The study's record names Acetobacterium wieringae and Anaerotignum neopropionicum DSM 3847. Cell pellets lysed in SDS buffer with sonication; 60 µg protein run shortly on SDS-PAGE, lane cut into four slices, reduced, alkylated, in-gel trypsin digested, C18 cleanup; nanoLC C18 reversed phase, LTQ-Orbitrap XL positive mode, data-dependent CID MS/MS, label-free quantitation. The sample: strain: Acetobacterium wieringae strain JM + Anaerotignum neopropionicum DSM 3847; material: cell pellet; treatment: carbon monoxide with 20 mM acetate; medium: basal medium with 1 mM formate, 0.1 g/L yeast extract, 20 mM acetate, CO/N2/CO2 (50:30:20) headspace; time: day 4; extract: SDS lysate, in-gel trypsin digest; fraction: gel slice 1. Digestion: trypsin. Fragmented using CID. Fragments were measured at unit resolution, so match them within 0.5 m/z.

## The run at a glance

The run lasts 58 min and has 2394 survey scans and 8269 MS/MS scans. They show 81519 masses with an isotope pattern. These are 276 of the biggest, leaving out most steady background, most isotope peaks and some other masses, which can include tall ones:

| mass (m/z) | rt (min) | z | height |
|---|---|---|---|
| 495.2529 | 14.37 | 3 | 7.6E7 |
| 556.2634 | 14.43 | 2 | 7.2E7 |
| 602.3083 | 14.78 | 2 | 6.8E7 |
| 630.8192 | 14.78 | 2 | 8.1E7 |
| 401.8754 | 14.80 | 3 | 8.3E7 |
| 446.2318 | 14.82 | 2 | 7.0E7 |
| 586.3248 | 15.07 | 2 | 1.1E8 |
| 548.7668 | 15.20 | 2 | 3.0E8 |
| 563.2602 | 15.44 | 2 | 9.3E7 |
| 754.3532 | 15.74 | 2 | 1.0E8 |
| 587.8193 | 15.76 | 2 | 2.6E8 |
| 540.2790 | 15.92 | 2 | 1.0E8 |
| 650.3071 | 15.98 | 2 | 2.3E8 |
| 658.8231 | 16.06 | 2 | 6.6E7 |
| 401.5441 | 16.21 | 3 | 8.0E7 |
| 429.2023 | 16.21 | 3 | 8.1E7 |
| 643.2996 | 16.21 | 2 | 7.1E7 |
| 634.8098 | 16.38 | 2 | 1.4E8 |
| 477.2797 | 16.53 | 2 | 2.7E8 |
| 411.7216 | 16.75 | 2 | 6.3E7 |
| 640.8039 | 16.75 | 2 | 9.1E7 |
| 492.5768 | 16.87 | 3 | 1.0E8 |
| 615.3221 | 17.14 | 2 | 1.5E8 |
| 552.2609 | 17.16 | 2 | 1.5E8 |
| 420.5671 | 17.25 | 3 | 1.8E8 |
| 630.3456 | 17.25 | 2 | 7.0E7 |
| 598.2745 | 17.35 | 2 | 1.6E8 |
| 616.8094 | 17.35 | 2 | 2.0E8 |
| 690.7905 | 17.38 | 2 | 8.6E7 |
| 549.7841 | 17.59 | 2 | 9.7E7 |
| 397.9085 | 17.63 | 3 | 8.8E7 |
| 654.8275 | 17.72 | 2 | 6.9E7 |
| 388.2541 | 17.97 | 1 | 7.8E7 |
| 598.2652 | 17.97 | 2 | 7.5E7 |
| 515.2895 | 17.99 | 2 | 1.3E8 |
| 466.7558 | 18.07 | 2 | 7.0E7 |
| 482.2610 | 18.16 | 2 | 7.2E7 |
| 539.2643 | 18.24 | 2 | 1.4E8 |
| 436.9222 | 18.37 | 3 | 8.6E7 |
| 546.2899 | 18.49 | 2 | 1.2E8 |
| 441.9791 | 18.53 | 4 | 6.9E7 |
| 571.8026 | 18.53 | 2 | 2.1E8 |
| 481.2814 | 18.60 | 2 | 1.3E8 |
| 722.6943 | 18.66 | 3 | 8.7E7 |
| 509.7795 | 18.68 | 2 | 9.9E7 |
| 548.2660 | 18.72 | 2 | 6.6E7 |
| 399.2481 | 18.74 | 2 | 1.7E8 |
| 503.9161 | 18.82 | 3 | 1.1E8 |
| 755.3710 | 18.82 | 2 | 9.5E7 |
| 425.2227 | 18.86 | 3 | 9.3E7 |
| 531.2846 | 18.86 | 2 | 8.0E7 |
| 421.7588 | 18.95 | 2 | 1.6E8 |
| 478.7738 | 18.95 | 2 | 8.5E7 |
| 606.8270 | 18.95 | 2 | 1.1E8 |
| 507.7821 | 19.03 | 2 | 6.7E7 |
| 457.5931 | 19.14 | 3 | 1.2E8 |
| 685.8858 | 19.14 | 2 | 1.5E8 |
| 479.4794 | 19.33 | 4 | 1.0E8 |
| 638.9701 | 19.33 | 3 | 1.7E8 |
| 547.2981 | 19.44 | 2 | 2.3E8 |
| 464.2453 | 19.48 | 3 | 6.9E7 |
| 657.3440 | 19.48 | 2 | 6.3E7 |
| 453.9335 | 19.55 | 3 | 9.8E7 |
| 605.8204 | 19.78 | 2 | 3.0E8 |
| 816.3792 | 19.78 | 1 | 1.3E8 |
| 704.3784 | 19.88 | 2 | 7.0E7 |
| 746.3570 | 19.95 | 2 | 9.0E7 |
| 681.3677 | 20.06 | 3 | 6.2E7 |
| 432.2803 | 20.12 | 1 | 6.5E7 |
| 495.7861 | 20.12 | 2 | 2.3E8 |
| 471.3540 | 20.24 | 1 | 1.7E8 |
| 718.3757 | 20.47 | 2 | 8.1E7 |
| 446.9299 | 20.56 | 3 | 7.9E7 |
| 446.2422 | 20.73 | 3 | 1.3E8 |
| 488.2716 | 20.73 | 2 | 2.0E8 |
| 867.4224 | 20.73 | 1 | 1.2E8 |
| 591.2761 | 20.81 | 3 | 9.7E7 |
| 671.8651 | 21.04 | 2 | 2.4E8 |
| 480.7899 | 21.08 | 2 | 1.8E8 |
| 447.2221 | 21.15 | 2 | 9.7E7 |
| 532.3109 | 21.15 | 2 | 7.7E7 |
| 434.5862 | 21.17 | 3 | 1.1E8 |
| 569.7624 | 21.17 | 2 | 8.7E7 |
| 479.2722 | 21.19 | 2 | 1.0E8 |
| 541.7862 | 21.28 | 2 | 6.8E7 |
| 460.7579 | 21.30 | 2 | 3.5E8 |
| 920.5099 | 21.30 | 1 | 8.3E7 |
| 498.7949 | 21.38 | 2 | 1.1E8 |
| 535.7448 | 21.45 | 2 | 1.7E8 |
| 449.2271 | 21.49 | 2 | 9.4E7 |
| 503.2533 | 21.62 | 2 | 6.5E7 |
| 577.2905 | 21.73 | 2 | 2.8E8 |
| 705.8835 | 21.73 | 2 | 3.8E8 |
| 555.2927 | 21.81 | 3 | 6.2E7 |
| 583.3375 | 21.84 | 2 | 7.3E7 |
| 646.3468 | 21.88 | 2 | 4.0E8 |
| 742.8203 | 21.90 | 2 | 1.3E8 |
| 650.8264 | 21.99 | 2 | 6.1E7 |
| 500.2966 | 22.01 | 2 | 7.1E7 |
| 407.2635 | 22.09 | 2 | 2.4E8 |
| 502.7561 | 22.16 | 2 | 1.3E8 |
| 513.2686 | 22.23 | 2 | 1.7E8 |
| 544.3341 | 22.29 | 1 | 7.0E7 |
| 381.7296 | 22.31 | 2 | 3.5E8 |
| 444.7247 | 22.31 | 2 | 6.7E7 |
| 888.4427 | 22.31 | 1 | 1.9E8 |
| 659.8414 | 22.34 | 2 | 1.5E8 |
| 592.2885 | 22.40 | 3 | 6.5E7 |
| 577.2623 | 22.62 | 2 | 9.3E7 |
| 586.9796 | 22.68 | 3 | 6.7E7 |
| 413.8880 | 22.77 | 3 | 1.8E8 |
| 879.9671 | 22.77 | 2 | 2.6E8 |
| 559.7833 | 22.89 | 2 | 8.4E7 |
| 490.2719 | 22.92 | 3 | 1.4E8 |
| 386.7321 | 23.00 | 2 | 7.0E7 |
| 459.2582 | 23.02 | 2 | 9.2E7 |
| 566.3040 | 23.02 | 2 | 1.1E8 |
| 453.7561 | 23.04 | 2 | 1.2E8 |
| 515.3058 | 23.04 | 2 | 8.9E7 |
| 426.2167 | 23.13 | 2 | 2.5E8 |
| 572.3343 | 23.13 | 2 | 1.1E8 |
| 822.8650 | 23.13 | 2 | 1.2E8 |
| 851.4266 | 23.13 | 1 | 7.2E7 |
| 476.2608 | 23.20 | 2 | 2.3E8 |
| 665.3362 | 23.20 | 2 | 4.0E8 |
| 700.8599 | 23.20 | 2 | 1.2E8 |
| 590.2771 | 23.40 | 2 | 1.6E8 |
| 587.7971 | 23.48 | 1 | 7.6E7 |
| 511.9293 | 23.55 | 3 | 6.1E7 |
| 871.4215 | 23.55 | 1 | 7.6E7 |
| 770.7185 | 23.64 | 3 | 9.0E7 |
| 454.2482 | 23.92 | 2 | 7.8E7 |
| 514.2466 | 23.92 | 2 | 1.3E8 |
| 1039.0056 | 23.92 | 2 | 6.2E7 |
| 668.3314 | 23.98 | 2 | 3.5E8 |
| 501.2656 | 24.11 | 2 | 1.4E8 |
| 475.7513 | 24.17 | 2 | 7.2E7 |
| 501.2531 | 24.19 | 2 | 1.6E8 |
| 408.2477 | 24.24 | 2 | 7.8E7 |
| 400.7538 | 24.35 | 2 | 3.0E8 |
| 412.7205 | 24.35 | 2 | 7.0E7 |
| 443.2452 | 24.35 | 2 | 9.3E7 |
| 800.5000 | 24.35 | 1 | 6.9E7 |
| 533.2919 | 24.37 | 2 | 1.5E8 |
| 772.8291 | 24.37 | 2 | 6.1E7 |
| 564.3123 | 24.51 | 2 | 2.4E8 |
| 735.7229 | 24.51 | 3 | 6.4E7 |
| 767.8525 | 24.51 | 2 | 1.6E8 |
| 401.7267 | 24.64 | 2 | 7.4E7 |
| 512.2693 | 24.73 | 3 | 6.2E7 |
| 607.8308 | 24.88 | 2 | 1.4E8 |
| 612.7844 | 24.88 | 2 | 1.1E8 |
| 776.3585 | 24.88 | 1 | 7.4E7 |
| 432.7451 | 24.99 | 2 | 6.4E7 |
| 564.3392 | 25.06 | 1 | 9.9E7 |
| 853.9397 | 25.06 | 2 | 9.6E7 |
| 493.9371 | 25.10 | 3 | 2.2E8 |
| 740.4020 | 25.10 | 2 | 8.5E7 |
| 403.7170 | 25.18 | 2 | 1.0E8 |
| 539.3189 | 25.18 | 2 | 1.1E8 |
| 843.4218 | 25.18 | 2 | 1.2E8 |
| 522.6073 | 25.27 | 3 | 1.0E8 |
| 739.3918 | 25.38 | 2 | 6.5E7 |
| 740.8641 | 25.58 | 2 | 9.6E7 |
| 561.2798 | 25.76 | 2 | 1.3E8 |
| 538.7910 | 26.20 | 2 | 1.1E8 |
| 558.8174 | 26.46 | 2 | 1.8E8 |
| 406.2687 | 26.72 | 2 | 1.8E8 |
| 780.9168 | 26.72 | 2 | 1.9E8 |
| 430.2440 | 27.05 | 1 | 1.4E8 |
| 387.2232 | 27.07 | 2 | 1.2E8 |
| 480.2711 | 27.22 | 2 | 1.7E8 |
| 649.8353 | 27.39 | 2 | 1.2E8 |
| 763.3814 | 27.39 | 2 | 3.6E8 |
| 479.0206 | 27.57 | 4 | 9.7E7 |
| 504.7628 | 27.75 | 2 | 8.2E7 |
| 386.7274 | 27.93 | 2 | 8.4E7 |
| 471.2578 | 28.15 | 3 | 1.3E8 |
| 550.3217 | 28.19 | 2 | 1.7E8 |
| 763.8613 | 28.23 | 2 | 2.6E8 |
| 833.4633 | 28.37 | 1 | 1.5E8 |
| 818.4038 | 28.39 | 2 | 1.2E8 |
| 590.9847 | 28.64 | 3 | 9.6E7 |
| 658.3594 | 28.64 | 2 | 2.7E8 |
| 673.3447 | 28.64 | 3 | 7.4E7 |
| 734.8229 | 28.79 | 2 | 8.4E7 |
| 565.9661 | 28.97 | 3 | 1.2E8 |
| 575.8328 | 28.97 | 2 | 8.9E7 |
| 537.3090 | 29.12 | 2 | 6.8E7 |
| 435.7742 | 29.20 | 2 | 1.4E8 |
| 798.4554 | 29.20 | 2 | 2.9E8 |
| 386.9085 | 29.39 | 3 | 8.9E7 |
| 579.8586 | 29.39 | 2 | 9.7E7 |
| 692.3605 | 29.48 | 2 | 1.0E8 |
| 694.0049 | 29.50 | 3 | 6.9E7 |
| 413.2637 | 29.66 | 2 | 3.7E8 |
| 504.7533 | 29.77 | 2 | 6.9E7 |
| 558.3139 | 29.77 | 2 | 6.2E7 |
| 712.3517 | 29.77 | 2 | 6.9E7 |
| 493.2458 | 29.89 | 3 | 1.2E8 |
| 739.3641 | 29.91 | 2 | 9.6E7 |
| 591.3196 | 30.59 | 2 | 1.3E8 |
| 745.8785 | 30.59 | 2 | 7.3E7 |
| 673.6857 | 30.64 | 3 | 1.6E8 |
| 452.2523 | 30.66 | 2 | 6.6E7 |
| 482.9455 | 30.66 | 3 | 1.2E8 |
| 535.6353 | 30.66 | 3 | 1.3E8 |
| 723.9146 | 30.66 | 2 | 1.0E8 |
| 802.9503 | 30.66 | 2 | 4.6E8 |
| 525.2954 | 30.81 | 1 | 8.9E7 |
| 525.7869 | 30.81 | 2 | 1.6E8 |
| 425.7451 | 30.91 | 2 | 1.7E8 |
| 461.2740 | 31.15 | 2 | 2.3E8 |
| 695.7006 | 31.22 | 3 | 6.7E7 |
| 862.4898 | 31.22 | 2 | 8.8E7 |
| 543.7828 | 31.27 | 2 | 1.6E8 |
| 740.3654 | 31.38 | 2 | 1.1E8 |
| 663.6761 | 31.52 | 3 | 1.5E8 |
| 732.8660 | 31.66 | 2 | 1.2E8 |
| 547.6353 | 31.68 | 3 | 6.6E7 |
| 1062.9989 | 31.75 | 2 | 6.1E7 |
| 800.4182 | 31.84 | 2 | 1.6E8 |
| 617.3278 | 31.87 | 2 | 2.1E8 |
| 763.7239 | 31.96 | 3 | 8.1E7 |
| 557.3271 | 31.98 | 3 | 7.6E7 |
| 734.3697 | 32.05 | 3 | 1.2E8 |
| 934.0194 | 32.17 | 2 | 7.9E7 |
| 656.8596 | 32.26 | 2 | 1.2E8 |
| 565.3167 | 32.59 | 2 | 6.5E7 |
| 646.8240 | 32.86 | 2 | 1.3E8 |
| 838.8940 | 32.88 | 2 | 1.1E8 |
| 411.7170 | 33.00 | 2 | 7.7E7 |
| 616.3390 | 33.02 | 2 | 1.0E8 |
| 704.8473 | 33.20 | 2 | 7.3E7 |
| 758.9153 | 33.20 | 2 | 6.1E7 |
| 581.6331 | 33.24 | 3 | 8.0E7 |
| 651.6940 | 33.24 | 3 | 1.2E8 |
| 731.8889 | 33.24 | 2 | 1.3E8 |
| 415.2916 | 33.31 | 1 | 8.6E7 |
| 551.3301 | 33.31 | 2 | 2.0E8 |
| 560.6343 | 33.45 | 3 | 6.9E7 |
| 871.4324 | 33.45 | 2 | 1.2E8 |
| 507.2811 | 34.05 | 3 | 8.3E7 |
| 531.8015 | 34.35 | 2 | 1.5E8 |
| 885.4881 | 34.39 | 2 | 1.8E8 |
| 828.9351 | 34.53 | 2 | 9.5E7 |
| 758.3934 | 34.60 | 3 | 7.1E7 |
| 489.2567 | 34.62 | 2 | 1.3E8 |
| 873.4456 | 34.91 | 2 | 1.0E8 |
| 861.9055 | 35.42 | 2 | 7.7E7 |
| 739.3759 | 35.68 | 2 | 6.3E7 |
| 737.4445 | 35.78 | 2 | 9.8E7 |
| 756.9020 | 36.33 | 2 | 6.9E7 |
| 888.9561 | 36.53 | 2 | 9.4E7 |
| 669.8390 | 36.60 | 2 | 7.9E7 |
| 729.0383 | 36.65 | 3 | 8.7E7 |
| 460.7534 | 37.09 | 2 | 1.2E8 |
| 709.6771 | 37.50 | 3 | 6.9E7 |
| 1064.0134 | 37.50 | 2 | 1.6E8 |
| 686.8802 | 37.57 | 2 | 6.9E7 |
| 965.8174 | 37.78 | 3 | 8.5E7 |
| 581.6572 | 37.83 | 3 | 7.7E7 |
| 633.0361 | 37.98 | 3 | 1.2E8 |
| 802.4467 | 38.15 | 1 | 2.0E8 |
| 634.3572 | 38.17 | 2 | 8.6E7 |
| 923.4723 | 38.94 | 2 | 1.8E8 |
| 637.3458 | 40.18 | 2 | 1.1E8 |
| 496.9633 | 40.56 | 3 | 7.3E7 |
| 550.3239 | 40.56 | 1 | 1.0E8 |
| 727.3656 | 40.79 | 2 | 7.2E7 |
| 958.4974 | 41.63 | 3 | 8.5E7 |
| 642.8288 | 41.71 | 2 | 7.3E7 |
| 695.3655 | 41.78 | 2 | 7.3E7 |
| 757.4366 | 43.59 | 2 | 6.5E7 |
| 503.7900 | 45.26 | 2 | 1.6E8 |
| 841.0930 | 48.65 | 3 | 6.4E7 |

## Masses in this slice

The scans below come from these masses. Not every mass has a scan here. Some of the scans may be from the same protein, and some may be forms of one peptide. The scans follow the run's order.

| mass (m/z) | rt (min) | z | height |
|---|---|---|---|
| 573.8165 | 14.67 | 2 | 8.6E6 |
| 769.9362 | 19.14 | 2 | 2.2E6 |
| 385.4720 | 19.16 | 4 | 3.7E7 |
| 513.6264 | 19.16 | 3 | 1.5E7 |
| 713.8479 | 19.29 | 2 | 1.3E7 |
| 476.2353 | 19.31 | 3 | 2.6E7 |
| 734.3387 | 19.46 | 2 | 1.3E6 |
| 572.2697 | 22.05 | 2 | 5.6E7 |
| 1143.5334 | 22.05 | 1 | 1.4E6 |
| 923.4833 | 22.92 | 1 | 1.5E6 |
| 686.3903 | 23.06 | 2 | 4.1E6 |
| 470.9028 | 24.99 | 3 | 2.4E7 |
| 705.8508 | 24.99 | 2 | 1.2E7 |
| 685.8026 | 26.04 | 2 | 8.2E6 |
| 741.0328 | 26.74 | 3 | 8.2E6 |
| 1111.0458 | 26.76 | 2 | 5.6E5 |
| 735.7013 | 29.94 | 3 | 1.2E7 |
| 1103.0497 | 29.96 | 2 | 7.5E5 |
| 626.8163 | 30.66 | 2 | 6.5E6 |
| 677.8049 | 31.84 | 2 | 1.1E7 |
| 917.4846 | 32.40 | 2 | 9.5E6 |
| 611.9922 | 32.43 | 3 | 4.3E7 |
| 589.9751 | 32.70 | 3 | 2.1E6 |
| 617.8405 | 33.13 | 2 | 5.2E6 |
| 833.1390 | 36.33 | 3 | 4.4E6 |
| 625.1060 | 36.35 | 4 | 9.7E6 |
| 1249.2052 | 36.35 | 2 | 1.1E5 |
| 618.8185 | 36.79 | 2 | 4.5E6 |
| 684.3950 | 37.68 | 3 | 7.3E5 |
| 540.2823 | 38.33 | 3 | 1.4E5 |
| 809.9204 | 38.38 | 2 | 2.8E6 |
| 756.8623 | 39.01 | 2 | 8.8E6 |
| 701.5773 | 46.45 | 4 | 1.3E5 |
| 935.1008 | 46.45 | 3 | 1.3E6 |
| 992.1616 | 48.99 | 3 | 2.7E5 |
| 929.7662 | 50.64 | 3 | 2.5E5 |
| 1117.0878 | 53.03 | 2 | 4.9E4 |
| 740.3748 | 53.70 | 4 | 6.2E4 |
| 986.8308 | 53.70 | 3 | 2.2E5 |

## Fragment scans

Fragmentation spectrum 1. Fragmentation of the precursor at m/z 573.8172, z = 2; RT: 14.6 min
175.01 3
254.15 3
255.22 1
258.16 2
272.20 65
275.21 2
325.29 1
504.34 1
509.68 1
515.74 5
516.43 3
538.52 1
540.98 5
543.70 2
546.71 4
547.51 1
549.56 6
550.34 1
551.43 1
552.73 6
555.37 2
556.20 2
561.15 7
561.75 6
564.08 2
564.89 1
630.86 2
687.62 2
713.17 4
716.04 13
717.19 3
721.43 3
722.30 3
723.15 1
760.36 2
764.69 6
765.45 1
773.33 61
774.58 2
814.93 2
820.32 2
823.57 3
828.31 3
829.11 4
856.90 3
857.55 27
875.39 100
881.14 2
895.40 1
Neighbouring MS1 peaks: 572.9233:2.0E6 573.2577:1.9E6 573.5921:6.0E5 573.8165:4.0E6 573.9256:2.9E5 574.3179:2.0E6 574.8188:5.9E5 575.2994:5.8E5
Proposed peptide: GKFEIGKDPR
Match confidence: 0.35
Not ruled out: another sequence or form (0.65)
Ion assignments: [(875.39, "b8"), (272.20, "y2"), (857.55, "b8-H2O"), (254.15, "y2-H2O"), (175.01, "y1"), (555.37, "y5-NH3")]

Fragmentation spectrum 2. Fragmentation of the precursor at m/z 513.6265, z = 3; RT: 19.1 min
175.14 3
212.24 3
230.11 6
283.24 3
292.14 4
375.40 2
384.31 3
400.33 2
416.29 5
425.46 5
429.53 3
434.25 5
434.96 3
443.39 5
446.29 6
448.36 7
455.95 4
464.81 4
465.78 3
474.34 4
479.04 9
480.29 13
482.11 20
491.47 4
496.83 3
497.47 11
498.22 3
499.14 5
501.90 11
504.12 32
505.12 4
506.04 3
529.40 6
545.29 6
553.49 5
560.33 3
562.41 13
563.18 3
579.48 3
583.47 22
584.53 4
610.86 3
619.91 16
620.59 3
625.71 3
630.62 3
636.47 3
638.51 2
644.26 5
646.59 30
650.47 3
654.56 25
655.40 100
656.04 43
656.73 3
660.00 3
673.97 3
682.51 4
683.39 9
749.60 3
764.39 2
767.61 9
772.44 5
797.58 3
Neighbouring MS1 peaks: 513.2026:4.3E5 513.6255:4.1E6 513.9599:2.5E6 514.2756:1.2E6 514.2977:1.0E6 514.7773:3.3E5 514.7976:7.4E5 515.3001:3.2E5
Proposed peptide: TKADIDKLATGLHR
Match confidence: 0.99
Ion assignments: [(655.40, "y12++"), (646.59, "y12-H2O++"), (654.56, "y6"), (583.47, "y5"), (482.11, "y4"), (619.91, "y11++"), (562.41, "y10++"), (480.29, "y13+++"), (479.04, "b9++"), (767.61, "y7"), (230.11, "b2"), (644.26, "b6"), (416.29, "b4"), (772.44, "b7"), (425.46, "y3"), (584.53, "y5 M+1"), (175.14, "y1")]

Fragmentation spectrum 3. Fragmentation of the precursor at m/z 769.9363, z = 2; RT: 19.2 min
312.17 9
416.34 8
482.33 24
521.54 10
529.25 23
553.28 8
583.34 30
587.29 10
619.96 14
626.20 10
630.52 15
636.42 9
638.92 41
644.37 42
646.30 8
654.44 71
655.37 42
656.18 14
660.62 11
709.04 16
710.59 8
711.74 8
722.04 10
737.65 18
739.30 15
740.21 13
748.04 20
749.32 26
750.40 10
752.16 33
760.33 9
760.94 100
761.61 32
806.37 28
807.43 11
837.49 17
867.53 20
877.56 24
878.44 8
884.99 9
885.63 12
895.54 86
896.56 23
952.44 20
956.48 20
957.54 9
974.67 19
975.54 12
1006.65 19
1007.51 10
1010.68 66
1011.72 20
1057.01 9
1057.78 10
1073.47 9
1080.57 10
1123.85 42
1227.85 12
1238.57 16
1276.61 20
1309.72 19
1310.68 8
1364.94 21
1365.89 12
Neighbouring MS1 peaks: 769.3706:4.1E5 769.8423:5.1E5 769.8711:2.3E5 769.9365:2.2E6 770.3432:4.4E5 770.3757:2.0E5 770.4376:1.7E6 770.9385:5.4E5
The same neutral mass as scan 2, at another charge and at about the same time. The peaks in common include that scan's b4, b6, y4, y5, y6 and y11++.
Proposed peptide: TKADIDKLATGLHR
Match confidence: 0.99
Ion assignments: [(760.94, "precursor-H2O++"), (895.54, "y8"), (654.44, "y6"), (1010.68, "y9"), (1123.85, "y10"), (644.37, "b6"), (583.34, "y5"), (877.56, "y8-H2O"), (482.33, "y4"), (529.25, "b5"), (896.56, "y8 M+1"), (1364.94, "b13"), (867.53, "b8-H2O"), (956.48, "b9"), (1011.72, "y9 M+1"), (1309.72, "y12"), (1238.57, "y11"), (619.96, "y11++"), (885.63, "b8"), (1227.85, "b12"), (1365.89, "b13 M+1"), (1057.78, "b10"), (636.42, "y6-H2O"), (312.17, "y2"), (957.54, "b9 M+1"), (1310.68, "y12 M+1"), (416.34, "b4"), (553.28, "y10-H2O++"), (878.44, "y8-H2O M+1")]

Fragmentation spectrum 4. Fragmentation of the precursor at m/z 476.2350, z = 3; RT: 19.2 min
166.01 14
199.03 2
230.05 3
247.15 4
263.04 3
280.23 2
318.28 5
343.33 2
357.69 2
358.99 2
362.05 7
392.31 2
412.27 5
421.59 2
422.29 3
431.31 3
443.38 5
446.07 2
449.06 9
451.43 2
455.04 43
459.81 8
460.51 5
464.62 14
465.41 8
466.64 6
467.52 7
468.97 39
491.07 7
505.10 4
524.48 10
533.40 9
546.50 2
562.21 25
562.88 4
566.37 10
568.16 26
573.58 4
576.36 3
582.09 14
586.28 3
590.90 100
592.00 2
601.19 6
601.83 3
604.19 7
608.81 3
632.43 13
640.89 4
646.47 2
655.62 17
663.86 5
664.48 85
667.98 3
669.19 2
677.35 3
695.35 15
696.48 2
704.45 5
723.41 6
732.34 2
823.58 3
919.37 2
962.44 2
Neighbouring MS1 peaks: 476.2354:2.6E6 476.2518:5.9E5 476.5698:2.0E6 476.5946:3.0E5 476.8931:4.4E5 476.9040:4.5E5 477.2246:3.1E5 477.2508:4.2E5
Proposed peptide: VM[+15.9949]DELKETFGNK
Match confidence: 0.99
Ion assignments: [(590.90, "y10++"), (664.48, "y11++"), (468.97, "y8++"), (655.62, "y11-H2O++ or y11-NH3++"), (695.35, "y6"), (582.09, "y10-H2O++ or y10-NH3++"), (524.48, "y9-H2O++"), (566.37, "y5"), (533.40, "y9++"), (604.19, "b5"), (362.05, "b3"), (491.07, "b4"), (318.28, "y3"), (412.27, "y7++"), (640.89, "b11++"), (247.15, "b2"), (431.31, "b7++"), (586.28, "b5-H2O"), (823.58, "y7"), (696.48, "y6 M+1"), (962.44, "b8"), (732.34, "b6")]

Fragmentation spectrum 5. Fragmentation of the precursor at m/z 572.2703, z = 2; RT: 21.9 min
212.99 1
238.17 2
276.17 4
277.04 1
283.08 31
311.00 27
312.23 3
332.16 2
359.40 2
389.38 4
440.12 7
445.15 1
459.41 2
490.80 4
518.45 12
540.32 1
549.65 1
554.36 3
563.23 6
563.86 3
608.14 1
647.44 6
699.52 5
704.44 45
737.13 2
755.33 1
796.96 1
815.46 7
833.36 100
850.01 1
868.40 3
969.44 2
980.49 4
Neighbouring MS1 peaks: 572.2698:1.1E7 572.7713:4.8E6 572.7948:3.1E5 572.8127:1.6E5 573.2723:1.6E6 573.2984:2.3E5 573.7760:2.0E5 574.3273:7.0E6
Proposed peptide: YFEGEELTR
Match confidence: 0.99
Ion assignments: [(833.36, "y7"), (704.44, "y6"), (283.08, "a2"), (311.00, "b2"), (518.45, "y4"), (815.46, "y7-H2O"), (440.12, "b3"), (647.44, "y5"), (563.23, "precursor-H2O++"), (389.38, "y3"), (980.49, "y8"), (276.17, "y2"), (490.80, "y8++"), (868.40, "b7"), (969.44, "b8"), (755.33, "b6")]

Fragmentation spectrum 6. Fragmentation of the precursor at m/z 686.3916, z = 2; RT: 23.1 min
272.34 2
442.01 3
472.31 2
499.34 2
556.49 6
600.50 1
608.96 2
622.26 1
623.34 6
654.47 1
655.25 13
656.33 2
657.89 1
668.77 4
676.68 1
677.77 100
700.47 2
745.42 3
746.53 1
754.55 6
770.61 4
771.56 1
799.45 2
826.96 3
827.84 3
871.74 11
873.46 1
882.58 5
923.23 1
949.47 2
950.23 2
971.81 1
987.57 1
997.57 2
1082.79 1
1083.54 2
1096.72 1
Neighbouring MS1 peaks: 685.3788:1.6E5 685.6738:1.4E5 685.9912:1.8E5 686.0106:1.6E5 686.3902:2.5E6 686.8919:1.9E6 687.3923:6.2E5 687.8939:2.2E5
Proposed peptide: QFVDKVVGGAVPR
Match confidence: 0.99
Ion assignments: [(677.77, "precursor-H2O++"), (655.25, "y7"), (556.49, "y6"), (754.55, "y8"), (882.58, "y9"), (442.01, "y9++"), (472.31, "b4-H2O"), (997.57, "y10"), (499.34, "y5"), (700.47, "b6-NH3"), (272.34, "y2"), (656.33, "y7 M+1")]

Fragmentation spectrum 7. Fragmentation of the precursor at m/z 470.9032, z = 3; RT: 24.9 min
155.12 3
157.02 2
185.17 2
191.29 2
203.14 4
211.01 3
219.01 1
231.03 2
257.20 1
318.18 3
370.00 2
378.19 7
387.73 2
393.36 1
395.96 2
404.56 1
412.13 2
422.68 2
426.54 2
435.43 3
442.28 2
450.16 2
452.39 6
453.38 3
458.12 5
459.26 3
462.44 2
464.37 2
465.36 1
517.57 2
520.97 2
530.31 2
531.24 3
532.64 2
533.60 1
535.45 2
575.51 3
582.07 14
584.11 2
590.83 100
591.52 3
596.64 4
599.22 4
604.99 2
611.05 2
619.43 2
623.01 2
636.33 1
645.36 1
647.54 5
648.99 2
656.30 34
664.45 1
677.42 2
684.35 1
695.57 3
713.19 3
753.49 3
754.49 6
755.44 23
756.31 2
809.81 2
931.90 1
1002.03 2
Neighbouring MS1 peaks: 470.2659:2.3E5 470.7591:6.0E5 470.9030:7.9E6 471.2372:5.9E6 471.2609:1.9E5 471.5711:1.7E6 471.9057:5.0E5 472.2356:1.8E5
Against scan 4, the neutral mass is about 16.00 Da lighter. Recurring here: scan 4's y7++ and y10++. Moved by the same mass, divided by the ion's charge: scan 4's b2 to 231.03, y11++ to 656.30.
Proposed peptide: VMDELKETFGNK
Match confidence: 0.99
Ion assignments: [(590.83, "y10++"), (656.30, "y11++"), (582.07, "y10-H2O++"), (203.14, "a2"), (231.03, "b2"), (412.13, "y7++")]

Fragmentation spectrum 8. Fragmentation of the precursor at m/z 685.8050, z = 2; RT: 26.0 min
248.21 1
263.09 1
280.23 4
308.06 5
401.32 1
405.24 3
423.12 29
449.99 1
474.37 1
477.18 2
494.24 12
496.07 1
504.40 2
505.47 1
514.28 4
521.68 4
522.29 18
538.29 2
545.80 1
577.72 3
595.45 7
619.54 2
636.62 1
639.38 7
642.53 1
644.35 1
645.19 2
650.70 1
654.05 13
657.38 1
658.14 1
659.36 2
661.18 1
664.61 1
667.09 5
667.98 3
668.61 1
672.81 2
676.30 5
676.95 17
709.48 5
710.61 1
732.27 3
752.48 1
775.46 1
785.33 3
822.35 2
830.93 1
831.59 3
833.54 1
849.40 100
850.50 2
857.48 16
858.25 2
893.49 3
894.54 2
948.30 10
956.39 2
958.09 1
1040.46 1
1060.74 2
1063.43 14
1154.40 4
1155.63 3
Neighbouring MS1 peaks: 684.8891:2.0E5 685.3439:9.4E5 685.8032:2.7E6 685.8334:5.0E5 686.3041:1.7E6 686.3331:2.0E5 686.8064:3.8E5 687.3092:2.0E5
Proposed peptide: C[+57.0215]FDVPITDEM[+15.9949]K
Match confidence: 0.99
Ion assignments: [(849.40, "y7"), (423.12, "b3 or y3"), (522.29, "b4"), (676.95, "precursor-H2O++"), (1063.43, "y9"), (494.24, "a4"), (948.30, "b8 or y8"), (308.06, "b2"), (732.27, "b6"), (538.29, "y4"), (850.50, "y7 M+1")]

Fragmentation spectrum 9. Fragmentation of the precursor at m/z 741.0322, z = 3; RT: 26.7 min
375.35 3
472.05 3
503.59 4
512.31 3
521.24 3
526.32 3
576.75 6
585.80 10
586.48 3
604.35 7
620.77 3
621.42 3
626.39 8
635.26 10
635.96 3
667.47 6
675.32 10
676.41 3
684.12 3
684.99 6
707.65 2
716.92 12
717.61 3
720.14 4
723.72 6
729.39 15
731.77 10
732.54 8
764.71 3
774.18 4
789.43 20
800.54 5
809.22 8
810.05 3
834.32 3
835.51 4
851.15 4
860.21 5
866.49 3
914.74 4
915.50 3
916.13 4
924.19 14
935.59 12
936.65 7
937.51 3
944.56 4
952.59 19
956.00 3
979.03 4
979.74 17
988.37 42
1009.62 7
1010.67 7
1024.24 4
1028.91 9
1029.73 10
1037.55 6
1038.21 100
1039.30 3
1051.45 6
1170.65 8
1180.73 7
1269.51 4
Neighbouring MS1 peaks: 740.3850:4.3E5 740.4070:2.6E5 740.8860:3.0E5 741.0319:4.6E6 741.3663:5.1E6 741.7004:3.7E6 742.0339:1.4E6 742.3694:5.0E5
Proposed peptide: VM[+15.9949]SGVLDHSVEVYNATQEVK
Match confidence: 0.99
Ion assignments: [(1038.21, "b19++"), (988.37, "y18++ or b18++"), (789.43, "y7"), (952.59, "y8"), (979.74, "b18-H2O++ or y18-NH3++"), (924.19, "b17++"), (935.59, "y8-NH3 or y17-H2O++"), (716.92, "b13++"), (585.80, "b11++"), (675.32, "y6"), (635.26, "b12++"), (1028.91, "b19-H2O++"), (626.39, "b12-H2O++"), (1170.65, "b11"), (604.35, "y5"), (1180.73, "y10"), (1051.45, "y9"), (860.21, "b16++"), (944.56, "y17++"), (916.13, "y16++"), (866.49, "y15++"), (375.35, "y3"), (676.41, "y6 M+1"), (684.12, "y12++")]

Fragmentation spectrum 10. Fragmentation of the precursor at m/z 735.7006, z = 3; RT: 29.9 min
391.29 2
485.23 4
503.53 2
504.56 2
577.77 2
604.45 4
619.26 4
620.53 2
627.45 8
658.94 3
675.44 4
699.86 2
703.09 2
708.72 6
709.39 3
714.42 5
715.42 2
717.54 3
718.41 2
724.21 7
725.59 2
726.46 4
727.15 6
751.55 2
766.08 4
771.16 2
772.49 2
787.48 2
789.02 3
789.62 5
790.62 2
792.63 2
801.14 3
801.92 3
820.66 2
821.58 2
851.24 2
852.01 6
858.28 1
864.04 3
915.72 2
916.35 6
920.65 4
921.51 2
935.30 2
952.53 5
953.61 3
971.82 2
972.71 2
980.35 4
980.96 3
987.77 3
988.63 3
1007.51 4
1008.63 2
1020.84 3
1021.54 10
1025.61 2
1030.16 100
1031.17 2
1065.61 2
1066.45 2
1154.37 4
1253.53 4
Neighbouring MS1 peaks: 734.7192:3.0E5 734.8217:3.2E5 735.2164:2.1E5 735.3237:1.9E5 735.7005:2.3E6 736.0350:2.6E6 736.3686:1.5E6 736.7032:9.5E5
Relative to scan 9, the neutral mass is about 15.99 Da lighter. Shared peaks include that scan's y5, y6, y7 and y8. Moved by the same mass, divided by the ion's charge: that scan's b12++ to 627.45, b16++ to 852.01, b19++ to 1030.16.
Proposed peptide: VMSGVLDHSVEVYNATQEVK
Match confidence: 0.99
Ion assignments: [(1030.16, "b19++"), (627.45, "b12++"), (852.01, "b16++"), (952.53, "y8"), (789.62, "y7"), (766.08, "b14++"), (675.44, "y6"), (1253.53, "b12"), (604.45, "y5"), (1007.51, "b10-H2O"), (953.61, "y8 M+1"), (772.49, "y7-NH3"), (1008.63, "b10-H2O M+1"), (503.53, "y4"), (790.62, "y7 M+1"), (1025.61, "b10")]

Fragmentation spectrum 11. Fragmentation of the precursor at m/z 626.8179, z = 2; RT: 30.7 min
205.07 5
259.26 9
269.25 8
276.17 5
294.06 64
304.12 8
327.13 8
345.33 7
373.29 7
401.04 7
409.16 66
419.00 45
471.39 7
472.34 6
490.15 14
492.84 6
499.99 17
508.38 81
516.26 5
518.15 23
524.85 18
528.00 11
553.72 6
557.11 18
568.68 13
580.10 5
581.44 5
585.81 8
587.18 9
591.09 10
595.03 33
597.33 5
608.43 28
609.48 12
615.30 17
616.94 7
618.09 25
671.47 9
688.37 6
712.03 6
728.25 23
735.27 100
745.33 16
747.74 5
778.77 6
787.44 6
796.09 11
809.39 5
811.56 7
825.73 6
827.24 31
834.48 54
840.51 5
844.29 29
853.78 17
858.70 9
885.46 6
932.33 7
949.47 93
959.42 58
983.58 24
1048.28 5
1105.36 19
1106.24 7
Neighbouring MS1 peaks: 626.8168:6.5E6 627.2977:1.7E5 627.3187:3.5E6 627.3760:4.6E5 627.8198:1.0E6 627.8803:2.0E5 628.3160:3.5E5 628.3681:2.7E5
Proposed peptide: FGVDVNLVDM[+15.9949]K
Match confidence: 0.99
Ion assignments: [(735.27, "y6"), (949.47, "y8"), (508.38, "y4"), (409.16, "y3"), (294.06, "y2"), (959.42, "b9"), (834.48, "y7"), (419.00, "b4"), (844.29, "b8"), (618.09, "precursor-H2O++"), (728.25, "b7-NH3"), (518.15, "b5"), (1105.36, "y10"), (524.85, "y9++"), (615.30, "b6-NH3"), (745.33, "b7"), (490.15, "y4-H2O or a5"), (304.12, "b3"), (932.33, "y8-NH3"), (1106.24, "y10 M+1"), (401.04, "b4-H2O"), (205.07, "b2")]

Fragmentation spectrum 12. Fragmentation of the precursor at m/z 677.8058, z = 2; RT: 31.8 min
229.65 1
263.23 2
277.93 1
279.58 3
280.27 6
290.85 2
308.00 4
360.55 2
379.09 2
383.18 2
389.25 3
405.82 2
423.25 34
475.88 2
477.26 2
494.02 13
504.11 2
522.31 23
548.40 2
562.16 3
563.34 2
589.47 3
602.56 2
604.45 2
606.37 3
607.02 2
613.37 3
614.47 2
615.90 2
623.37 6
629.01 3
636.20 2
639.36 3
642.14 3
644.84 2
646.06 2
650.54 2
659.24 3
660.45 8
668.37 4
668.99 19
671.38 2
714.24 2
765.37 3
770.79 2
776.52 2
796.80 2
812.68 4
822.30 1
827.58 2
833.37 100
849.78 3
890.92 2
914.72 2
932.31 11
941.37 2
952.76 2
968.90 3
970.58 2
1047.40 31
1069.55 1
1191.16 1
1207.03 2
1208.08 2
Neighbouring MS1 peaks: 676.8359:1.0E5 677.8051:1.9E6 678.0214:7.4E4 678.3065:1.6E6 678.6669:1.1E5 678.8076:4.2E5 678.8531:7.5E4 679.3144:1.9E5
Against scan 8, the neutral mass is about 16.00 Da lighter. Shared peaks include scan 8's b2. Moved by the same mass: that scan's y7 to 833.37, y9 to 1047.40.
Proposed peptide: C[+57.0215]FDVPITDEMK
Match confidence: 0.99
Ion assignments: [(833.37, "y7"), (423.25, "b3"), (1047.40, "y9"), (522.31, "y4 or b4"), (668.99, "precursor-H2O++"), (494.02, "a4"), (932.31, "y8"), (280.27, "a2"), (623.37, "y5"), (308.00, "b2"), (389.25, "y3-H2O"), (606.37, "y5-NH3")]

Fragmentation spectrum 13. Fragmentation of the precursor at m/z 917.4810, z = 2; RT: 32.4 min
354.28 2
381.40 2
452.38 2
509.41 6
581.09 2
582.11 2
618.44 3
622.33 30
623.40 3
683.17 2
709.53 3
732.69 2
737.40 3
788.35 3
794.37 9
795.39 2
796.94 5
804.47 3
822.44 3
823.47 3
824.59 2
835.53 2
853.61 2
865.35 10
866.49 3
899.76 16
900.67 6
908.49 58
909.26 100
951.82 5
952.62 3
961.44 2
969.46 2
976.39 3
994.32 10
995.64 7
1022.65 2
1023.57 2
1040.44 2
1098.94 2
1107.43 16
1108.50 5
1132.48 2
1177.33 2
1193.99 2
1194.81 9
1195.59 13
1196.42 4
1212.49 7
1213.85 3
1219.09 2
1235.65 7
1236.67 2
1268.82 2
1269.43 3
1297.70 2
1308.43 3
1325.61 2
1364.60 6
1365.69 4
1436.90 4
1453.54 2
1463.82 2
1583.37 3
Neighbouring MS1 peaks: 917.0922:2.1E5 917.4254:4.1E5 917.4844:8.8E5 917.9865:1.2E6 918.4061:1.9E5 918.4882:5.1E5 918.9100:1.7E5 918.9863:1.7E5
Proposed peptide: QIEVEKLEAGDIGAFSK
Match confidence: 0.99
Ion assignments: [(909.26, "precursor-NH3++"), (908.49, "precursor-H2O++"), (622.33, "y6"), (1107.43, "y11"), (1195.59, "b11-NH3"), (865.35, "y9"), (994.32, "y10"), (794.37, "y8"), (1212.49, "b11"), (1235.65, "y12"), (1108.50, "y11 M+1"), (796.94, "y15++"), (1196.42, "b11-NH3 M+1"), (976.39, "y10-H2O"), (623.40, "y6 M+1"), (822.44, "b7-H2O"), (866.49, "y9 M+1"), (737.40, "y7"), (618.44, "y12++"), (581.09, "b5-H2O"), (1236.67, "y12 M+1"), (1297.70, "a12"), (969.46, "b8"), (795.39, "y8 M+1"), (1022.65, "b9-H2O"), (1040.44, "b9"), (1325.61, "b12")]

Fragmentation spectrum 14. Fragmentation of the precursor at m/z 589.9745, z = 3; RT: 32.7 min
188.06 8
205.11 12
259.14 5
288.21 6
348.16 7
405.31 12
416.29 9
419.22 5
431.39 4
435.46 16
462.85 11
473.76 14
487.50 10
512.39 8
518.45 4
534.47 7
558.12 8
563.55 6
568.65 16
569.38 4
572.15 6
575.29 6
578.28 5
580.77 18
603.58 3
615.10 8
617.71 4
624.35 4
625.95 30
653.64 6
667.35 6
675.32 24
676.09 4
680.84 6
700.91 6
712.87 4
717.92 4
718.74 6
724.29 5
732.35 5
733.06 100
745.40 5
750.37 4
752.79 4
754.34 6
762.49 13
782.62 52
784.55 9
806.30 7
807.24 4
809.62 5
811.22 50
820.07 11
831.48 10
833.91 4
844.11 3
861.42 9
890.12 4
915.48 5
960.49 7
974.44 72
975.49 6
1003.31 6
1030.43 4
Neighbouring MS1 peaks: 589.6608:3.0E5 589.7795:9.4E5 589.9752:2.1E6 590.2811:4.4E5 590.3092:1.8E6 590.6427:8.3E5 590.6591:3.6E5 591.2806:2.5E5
Relative to scan 11, the neutral mass is about 515.28 Da heavier. Recurring here: that scan's b2, b4, b5 and b7. Shifted by that mass, divided by the ion's charge: scan 11's y2 to 809.62 (y6 here), y9++ to 782.62 (y13++ here).
Proposed peptide: FGVDVNLVDM[+15.9949]KVPYR
Match confidence: 0.99
Ion assignments: [(733.06, "y12++"), (782.62, "y13++"), (811.22, "y14++"), (625.95, "y10++"), (675.32, "y11++"), (435.46, "y3"), (568.65, "y9++"), (405.31, "y6++"), (205.11, "b2"), (462.85, "y7++"), (512.39, "y8++"), (534.47, "y4"), (745.40, "b7"), (809.62, "y6"), (419.22, "b4"), (518.45, "b5")]

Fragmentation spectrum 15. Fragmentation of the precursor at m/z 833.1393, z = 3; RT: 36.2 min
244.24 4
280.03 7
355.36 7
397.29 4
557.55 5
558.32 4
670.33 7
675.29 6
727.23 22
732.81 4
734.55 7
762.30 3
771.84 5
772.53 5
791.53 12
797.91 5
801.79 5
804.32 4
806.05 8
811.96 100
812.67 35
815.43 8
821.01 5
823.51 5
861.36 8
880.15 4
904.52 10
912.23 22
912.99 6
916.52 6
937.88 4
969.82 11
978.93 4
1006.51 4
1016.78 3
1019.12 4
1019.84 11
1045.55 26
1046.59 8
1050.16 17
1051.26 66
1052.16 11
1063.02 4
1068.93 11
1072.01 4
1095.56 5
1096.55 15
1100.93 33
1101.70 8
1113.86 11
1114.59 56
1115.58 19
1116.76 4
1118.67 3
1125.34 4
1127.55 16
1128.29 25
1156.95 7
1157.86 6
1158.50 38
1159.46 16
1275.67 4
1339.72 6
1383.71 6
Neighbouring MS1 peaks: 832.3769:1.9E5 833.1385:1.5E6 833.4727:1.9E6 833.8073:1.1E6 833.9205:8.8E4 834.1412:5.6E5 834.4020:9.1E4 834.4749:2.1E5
Proposed peptide: SPIVYDKIELPKPIISM[+15.9949]AIEPK
Match confidence: 0.99
Ion assignments: [(1051.26, "y18++"), (1114.59, "y10"), (1158.50, "b10"), (1100.93, "y19++"), (1045.55, "b9"), (912.23, "y16++"), (727.23, "y13++"), (1115.58, "y10 M+1"), (1159.46, "b10 M+1"), (1127.55, "b20++"), (1096.55, "y10-H2O"), (791.53, "y14++ or y7"), (969.82, "y17++"), (904.52, "y8"), (1046.59, "b9 M+1"), (670.33, "y12++"), (916.52, "b8"), (1339.72, "y12"), (675.29, "b6"), (1383.71, "b12"), (1063.02, "b19++"), (1006.51, "b18++"), (397.29, "b4"), (244.24, "y2"), (1118.67, "b20-H2O++")]

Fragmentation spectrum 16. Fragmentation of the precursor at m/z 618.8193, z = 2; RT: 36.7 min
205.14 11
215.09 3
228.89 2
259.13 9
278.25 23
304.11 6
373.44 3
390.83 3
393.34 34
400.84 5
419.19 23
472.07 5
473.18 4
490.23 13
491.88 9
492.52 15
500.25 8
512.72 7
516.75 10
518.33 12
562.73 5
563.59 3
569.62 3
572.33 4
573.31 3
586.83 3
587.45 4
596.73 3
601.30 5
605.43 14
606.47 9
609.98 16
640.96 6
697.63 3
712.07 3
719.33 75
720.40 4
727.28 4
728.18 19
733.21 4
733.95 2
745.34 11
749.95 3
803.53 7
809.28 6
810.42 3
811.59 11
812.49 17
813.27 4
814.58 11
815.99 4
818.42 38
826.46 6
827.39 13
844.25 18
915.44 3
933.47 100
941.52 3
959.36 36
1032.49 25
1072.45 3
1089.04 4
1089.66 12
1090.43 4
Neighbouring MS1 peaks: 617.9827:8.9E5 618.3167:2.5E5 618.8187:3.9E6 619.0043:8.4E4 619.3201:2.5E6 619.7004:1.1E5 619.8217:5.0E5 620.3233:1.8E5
Against scan 11, this peptide measures about 16.00 Da lighter. Shared peaks include that scan's b2, b3, b4, b5, b7, b8 and b9. Shifted by that mass: scan 11's y2 to 278.25, y3 to 393.34, y4 to 492.52, y6 to 719.33, y7 to 818.42.
Proposed peptide: FGVDVNLVDMK
Match confidence: 0.99
Ion assignments: [(933.47, "y8"), (719.33, "y6"), (818.42, "y7"), (959.36, "b9"), (393.34, "y3"), (1032.49, "y9"), (278.25, "y2"), (419.19, "b4"), (844.25, "b8"), (609.98, "precursor-H2O++"), (492.52, "y4"), (605.43, "y5"), (827.39, "b8-NH3"), (490.23, "a5"), (518.33, "b5"), (1089.66, "y10"), (205.14, "b2"), (745.34, "b7"), (516.75, "y9++"), (500.25, "b5-H2O"), (304.11, "b3"), (826.46, "b8-H2O"), (727.28, "b7-H2O"), (587.45, "y5-H2O"), (720.40, "y6 M+1"), (941.52, "b9-H2O"), (915.44, "y8-H2O")]

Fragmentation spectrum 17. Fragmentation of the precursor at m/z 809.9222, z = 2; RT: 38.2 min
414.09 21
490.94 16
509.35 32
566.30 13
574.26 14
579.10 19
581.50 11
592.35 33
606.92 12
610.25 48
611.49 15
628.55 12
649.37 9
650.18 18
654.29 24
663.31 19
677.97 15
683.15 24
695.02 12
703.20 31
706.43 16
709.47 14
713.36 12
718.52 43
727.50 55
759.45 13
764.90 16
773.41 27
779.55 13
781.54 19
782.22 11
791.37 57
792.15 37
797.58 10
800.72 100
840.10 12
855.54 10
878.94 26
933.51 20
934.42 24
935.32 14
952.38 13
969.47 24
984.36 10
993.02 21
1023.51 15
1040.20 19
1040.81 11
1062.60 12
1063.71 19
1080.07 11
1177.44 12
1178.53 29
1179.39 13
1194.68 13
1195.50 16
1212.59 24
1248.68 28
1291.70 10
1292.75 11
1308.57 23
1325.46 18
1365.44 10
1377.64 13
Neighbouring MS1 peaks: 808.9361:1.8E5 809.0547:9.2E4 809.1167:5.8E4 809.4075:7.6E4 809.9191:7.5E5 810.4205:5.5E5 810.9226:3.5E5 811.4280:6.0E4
Relative to scan 13, this peptide measures about 215.12 Da lighter. Shared peaks include that scan's b8 and b11. Shifted by that mass: scan 13's y8 to 579.10 (y6 here), y9 to 650.18 (y7 here).
Proposed peptide: QIEVEKLEAGDIGAF
Match confidence: 0.99
Ion assignments: [(800.72, "precursor-H2O++"), (727.50, "b6"), (1248.68, "y12"), (1212.59, "b11"), (969.47, "b8"), (1308.57, "b12-NH3"), (579.10, "y6"), (650.18, "y7"), (1195.50, "b11-NH3"), (1023.51, "b9-NH3"), (709.47, "b6-H2O"), (1377.64, "y13")]

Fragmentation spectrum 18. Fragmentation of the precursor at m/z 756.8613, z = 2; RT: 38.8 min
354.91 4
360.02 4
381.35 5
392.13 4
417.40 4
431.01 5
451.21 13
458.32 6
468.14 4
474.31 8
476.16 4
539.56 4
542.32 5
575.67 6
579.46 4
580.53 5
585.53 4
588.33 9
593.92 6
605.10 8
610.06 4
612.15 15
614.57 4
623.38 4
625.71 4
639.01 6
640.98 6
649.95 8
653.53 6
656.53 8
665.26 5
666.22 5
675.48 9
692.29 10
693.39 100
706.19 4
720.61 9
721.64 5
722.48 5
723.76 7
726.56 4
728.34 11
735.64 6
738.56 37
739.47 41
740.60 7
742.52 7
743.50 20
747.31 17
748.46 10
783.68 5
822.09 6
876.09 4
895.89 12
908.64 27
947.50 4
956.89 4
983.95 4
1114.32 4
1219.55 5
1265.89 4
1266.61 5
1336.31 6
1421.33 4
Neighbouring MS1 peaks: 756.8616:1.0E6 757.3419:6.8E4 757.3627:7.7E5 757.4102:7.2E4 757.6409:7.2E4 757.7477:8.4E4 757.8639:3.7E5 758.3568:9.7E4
Proposed peptide: C[+57.0215]SNNEPFSALVFK
Match confidence: 0.35
Not ruled out: another sequence or form (0.65)
Ion assignments: [(908.64, "y8"), (588.33, "b5-NH3"), (605.10, "b5"), (1219.55, "b11"), (476.16, "b4")]

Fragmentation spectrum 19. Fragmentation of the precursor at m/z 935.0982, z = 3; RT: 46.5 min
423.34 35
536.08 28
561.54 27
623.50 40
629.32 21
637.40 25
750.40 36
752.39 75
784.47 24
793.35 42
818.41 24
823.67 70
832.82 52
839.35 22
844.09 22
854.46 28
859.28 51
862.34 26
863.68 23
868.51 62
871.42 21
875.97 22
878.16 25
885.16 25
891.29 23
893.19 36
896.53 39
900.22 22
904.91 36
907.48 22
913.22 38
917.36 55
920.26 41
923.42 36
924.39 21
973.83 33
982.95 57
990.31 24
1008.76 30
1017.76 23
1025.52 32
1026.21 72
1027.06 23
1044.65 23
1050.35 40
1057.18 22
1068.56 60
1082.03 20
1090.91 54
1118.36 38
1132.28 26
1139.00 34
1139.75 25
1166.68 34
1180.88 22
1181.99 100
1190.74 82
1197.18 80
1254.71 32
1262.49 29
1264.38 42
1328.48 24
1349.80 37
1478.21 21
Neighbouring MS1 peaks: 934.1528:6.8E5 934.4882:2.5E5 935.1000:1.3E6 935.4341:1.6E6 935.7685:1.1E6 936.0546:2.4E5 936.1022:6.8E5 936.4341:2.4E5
Proposed peptide: AELEPYRDMIMESVAQTSESLM[+15.9949]EK
Match confidence: 0.99
Ion assignments: [(752.39, "y6"), (868.51, "b15++"), (1068.56, "y9"), (982.95, "b17++"), (1090.91, "b19++"), (832.82, "b14++"), (793.35, "y14++"), (623.50, "y5"), (1349.80, "b11"), (423.34, "y3"), (784.47, "y14-H2O++"), (1017.76, "b18-H2O++"), (839.35, "y7"), (1082.03, "b19-H2O++")]

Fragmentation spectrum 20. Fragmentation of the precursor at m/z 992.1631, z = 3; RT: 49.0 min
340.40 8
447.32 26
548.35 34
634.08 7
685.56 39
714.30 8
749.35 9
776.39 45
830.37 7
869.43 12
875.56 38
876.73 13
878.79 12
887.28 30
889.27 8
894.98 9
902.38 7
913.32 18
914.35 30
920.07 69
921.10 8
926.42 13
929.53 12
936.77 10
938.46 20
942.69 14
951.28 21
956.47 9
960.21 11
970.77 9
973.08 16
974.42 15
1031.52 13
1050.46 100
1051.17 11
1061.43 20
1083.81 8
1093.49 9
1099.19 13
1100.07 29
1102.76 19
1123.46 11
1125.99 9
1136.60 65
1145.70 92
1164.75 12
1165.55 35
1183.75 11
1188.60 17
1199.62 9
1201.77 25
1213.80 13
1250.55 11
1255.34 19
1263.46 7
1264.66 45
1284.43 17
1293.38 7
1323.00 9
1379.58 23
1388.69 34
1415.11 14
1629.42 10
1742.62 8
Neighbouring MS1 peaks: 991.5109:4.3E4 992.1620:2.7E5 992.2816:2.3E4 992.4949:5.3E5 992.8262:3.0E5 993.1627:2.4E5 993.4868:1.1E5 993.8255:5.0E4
Proposed peptide: VVPFELPMGEGEAM[+15.9949]NGVVNIVDLTGSQR
Match confidence: 0.90
Ion assignments: [(1050.46, "b20++"), (1145.70, "y22++"), (1136.60, "y22-H2O++"), (776.39, "y7"), (1264.66, "b24++"), (685.56, "b6"), (875.56, "y8"), (1388.69, "y26++"), (548.35, "y5"), (887.28, "b17++"), (1100.07, "b21++"), (447.32, "y4"), (1201.77, "y11"), (938.46, "y18++"), (1102.76, "y10"), (1284.43, "b25-H2O++"), (942.69, "a9"), (876.73, "y8 M+1"), (1031.52, "y20++"), (878.79, "b17-H2O++"), (929.53, "y18-H2O++"), (1183.75, "y11-H2O"), (1293.38, "b25++")]

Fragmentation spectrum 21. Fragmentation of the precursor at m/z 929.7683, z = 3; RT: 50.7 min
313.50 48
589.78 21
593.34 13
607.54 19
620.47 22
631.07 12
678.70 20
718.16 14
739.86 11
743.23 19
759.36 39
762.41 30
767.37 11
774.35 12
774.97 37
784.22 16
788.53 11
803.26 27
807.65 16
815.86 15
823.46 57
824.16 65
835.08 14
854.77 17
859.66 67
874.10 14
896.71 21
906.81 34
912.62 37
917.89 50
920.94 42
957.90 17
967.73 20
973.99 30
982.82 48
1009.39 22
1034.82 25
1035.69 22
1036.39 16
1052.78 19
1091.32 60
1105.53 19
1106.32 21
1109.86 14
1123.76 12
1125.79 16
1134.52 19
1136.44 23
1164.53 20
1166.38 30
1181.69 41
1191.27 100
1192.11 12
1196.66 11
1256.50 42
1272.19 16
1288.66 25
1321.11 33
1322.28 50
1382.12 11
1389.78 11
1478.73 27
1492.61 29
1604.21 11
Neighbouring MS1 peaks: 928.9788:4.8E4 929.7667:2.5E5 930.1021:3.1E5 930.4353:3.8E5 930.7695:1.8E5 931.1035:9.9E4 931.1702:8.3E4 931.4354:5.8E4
Relative to scan 19, this peptide measures about 15.99 Da lighter. Recurring here: that scan's b17++ and b19++. Moved by the same mass: that scan's y5 to 607.54, y7 to 823.46, y9 to 1052.78.
Proposed peptide: AELEPYRDMIMESVAQTSESLMEK
Match confidence: 0.99
Ion assignments: [(1191.27, "b21++"), (859.66, "b7 or b15-H2O++"), (824.16, "b14-H2O++"), (1091.32, "b19++"), (823.46, "y7"), (982.82, "b17++"), (1256.50, "b22++"), (1321.11, "b23++"), (973.99, "b17-H2O++"), (1478.73, "b12"), (1134.52, "b20++"), (1052.78, "y9"), (607.54, "y5"), (1105.53, "b9"), (1125.79, "b20-H2O++"), (1123.76, "y10"), (739.86, "b12++")]

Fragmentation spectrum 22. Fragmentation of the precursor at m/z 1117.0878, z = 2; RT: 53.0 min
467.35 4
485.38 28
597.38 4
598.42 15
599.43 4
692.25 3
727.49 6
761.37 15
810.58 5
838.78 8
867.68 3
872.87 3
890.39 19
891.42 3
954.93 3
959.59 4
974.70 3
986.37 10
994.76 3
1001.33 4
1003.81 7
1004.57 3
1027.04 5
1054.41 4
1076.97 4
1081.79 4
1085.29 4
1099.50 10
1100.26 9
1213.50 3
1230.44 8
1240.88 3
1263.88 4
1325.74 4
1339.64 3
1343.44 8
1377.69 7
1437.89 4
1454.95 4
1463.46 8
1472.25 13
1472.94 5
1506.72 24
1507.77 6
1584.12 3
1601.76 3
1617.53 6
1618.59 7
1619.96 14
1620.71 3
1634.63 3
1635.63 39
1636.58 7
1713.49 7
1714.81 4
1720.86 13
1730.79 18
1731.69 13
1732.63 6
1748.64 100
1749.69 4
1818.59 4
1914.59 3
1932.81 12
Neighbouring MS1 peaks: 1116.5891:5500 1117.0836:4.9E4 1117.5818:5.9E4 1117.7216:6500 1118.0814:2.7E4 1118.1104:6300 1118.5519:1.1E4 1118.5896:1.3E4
Proposed peptide: NIGVETLENM[+15.9949]IIEYLPSPGK
Match confidence: 0.90
Ion assignments: [(1748.64, "b15"), (1635.63, "b14"), (485.38, "y5"), (1506.72, "y13"), (890.39, "y8"), (1730.79, "b15-H2O"), (598.42, "y6"), (761.37, "y7"), (1619.96, "y14"), (1731.69, "b15-H2O M+1"), (1720.86, "y15"), (1932.81, "b17"), (986.37, "y9-NH3"), (1099.50, "b10-H2O or y10-NH3"), (1230.44, "b11"), (1377.69, "y12"), (1636.58, "b14 M+1"), (727.49, "b7"), (1507.77, "y13 M+1"), (810.58, "y14++"), (1749.69, "b15 M+1"), (1325.74, "b12-H2O"), (467.35, "y5-H2O"), (597.38, "b6-NH3"), (599.43, "y6 M+1"), (1601.76, "y14-H2O"), (1213.50, "b11-NH3"), (891.42, "y8 M+1")]

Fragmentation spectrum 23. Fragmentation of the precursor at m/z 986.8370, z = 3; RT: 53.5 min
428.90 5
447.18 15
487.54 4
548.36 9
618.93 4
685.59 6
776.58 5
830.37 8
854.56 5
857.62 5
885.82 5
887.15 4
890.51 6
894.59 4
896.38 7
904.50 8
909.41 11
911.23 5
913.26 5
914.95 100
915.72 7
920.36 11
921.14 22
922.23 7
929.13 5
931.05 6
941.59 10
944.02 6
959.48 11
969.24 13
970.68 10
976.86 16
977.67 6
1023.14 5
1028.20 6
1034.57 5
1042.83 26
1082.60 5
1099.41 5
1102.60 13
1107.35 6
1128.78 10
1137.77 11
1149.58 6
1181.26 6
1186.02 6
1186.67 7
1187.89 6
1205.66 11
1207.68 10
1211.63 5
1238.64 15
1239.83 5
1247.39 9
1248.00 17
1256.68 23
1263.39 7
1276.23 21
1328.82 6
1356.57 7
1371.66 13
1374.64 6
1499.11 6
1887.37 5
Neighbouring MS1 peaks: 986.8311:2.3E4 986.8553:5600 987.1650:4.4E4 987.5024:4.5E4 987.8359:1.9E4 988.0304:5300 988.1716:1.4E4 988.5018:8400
Compared with scan 20, the neutral mass is about 15.98 Da lighter. Shared peaks include that scan's b6, y4, y5, y7 and y10. Moved by the same mass, divided by the ion's charge: that scan's b20++ to 1042.83, b24++ to 1256.68, y22++ to 1137.77.
Proposed peptide: VVPFELPMGEGEAMNGVVNIVDLTGSQR
Match confidence: 0.90
Ion assignments: [(1042.83, "b20++"), (1256.68, "b24++"), (1276.23, "b25-H2O++"), (1248.00, "b24-H2O++"), (976.86, "b19-H2O++"), (447.18, "y4"), (1371.66, "y26-H2O++"), (1102.60, "y10"), (1137.77, "y22++"), (970.68, "b9"), (548.36, "y5"), (1356.57, "b13"), (685.59, "b6"), (1149.58, "b22++"), (776.58, "y7"), (929.13, "b18++"), (857.62, "y8-H2O"), (1099.41, "b10")]

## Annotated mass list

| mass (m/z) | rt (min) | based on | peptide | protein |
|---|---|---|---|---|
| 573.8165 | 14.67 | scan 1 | GKFEIGKDPR (only a guess) | fusA, if the peptide is right |
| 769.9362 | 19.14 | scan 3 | TKADIDKLATGLHR | fusA |
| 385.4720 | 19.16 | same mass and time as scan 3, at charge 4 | TKADIDKLATGLHR | fusA |
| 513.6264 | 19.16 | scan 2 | TKADIDKLATGLHR | fusA |
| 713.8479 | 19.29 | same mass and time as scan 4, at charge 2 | VM[+15.9949]DELKETFGNK | fusA |
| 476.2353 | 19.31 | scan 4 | VM[+15.9949]DELKETFGNK | fusA |
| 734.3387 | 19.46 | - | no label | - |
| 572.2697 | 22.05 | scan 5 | YFEGEELTR | fusA |
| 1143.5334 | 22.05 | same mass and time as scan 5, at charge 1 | YFEGEELTR | fusA |
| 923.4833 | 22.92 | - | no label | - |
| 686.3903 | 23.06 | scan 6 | QFVDKVVGGAVPR | fusA |
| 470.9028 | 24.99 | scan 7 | VMDELKETFGNK | fusA |
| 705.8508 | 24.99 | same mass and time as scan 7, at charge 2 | VMDELKETFGNK | fusA |
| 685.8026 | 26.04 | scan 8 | C[+57.0215]FDVPITDEM[+15.9949]K | fusA |
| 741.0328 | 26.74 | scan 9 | VM[+15.9949]SGVLDHSVEVYNATQEVK | fusA |
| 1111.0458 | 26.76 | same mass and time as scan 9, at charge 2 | VM[+15.9949]SGVLDHSVEVYNATQEVK | fusA |
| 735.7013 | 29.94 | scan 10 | VMSGVLDHSVEVYNATQEVK | fusA |
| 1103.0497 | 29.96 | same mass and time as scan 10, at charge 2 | VMSGVLDHSVEVYNATQEVK | fusA |
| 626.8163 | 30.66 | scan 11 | FGVDVNLVDM[+15.9949]K | fusA |
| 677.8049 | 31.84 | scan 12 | C[+57.0215]FDVPITDEMK | fusA |
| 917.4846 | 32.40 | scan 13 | QIEVEKLEAGDIGAFSK | fusA |
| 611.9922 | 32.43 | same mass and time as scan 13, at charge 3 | QIEVEKLEAGDIGAFSK | fusA |
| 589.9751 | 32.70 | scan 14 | FGVDVNLVDM[+15.9949]KVPYR | fusA |
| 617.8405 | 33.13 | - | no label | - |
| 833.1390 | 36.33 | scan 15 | SPIVYDKIELPKPIISM[+15.9949]AIEPK | fusA |
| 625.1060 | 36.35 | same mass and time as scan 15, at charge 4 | SPIVYDKIELPKPIISM[+15.9949]AIEPK | fusA |
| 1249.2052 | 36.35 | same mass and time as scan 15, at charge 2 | SPIVYDKIELPKPIISM[+15.9949]AIEPK | fusA |
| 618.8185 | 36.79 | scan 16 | FGVDVNLVDMK | fusA |
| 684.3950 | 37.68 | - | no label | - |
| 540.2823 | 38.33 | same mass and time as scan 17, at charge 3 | QIEVEKLEAGDIGAF | fusA |
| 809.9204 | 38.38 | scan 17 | QIEVEKLEAGDIGAF | fusA |
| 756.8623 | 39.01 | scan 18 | C[+57.0215]SNNEPFSALVFK (only a guess) | fusA, if the peptide is right |
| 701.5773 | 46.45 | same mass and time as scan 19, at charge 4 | AELEPYRDMIMESVAQTSESLM[+15.9949]EK | fusA |
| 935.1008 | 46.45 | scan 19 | AELEPYRDMIMESVAQTSESLM[+15.9949]EK | fusA |
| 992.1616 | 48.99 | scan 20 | VVPFELPMGEGEAM[+15.9949]NGVVNIVDLTGSQR | fusA |
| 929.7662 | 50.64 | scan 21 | AELEPYRDMIMESVAQTSESLMEK | fusA |
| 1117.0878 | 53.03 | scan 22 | NIGVETLENM[+15.9949]IIEYLPSPGK | fusA |
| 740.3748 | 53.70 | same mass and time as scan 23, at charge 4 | VVPFELPMGEGEAMNGVVNIVDLTGSQR | fusA |
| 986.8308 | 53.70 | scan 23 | VVPFELPMGEGEAMNGVVNIVDLTGSQR | fusA |

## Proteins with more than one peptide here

- Scans 2, 3, 4, 5, 6, 7, 8, 9, 10, 11, 12, 13, 14, 15, 16, 17, 19, 20, 21, 22 and 23: 14 peptides of Elongation factor G (fusA, A0A5D0WND1). These scans cover residues 146-185, 190-233, 260-279, 325-344, 358-374, 389-424, 464-478 and 519-531 of its 693 residues. Scans 1 and 18 may belong here too.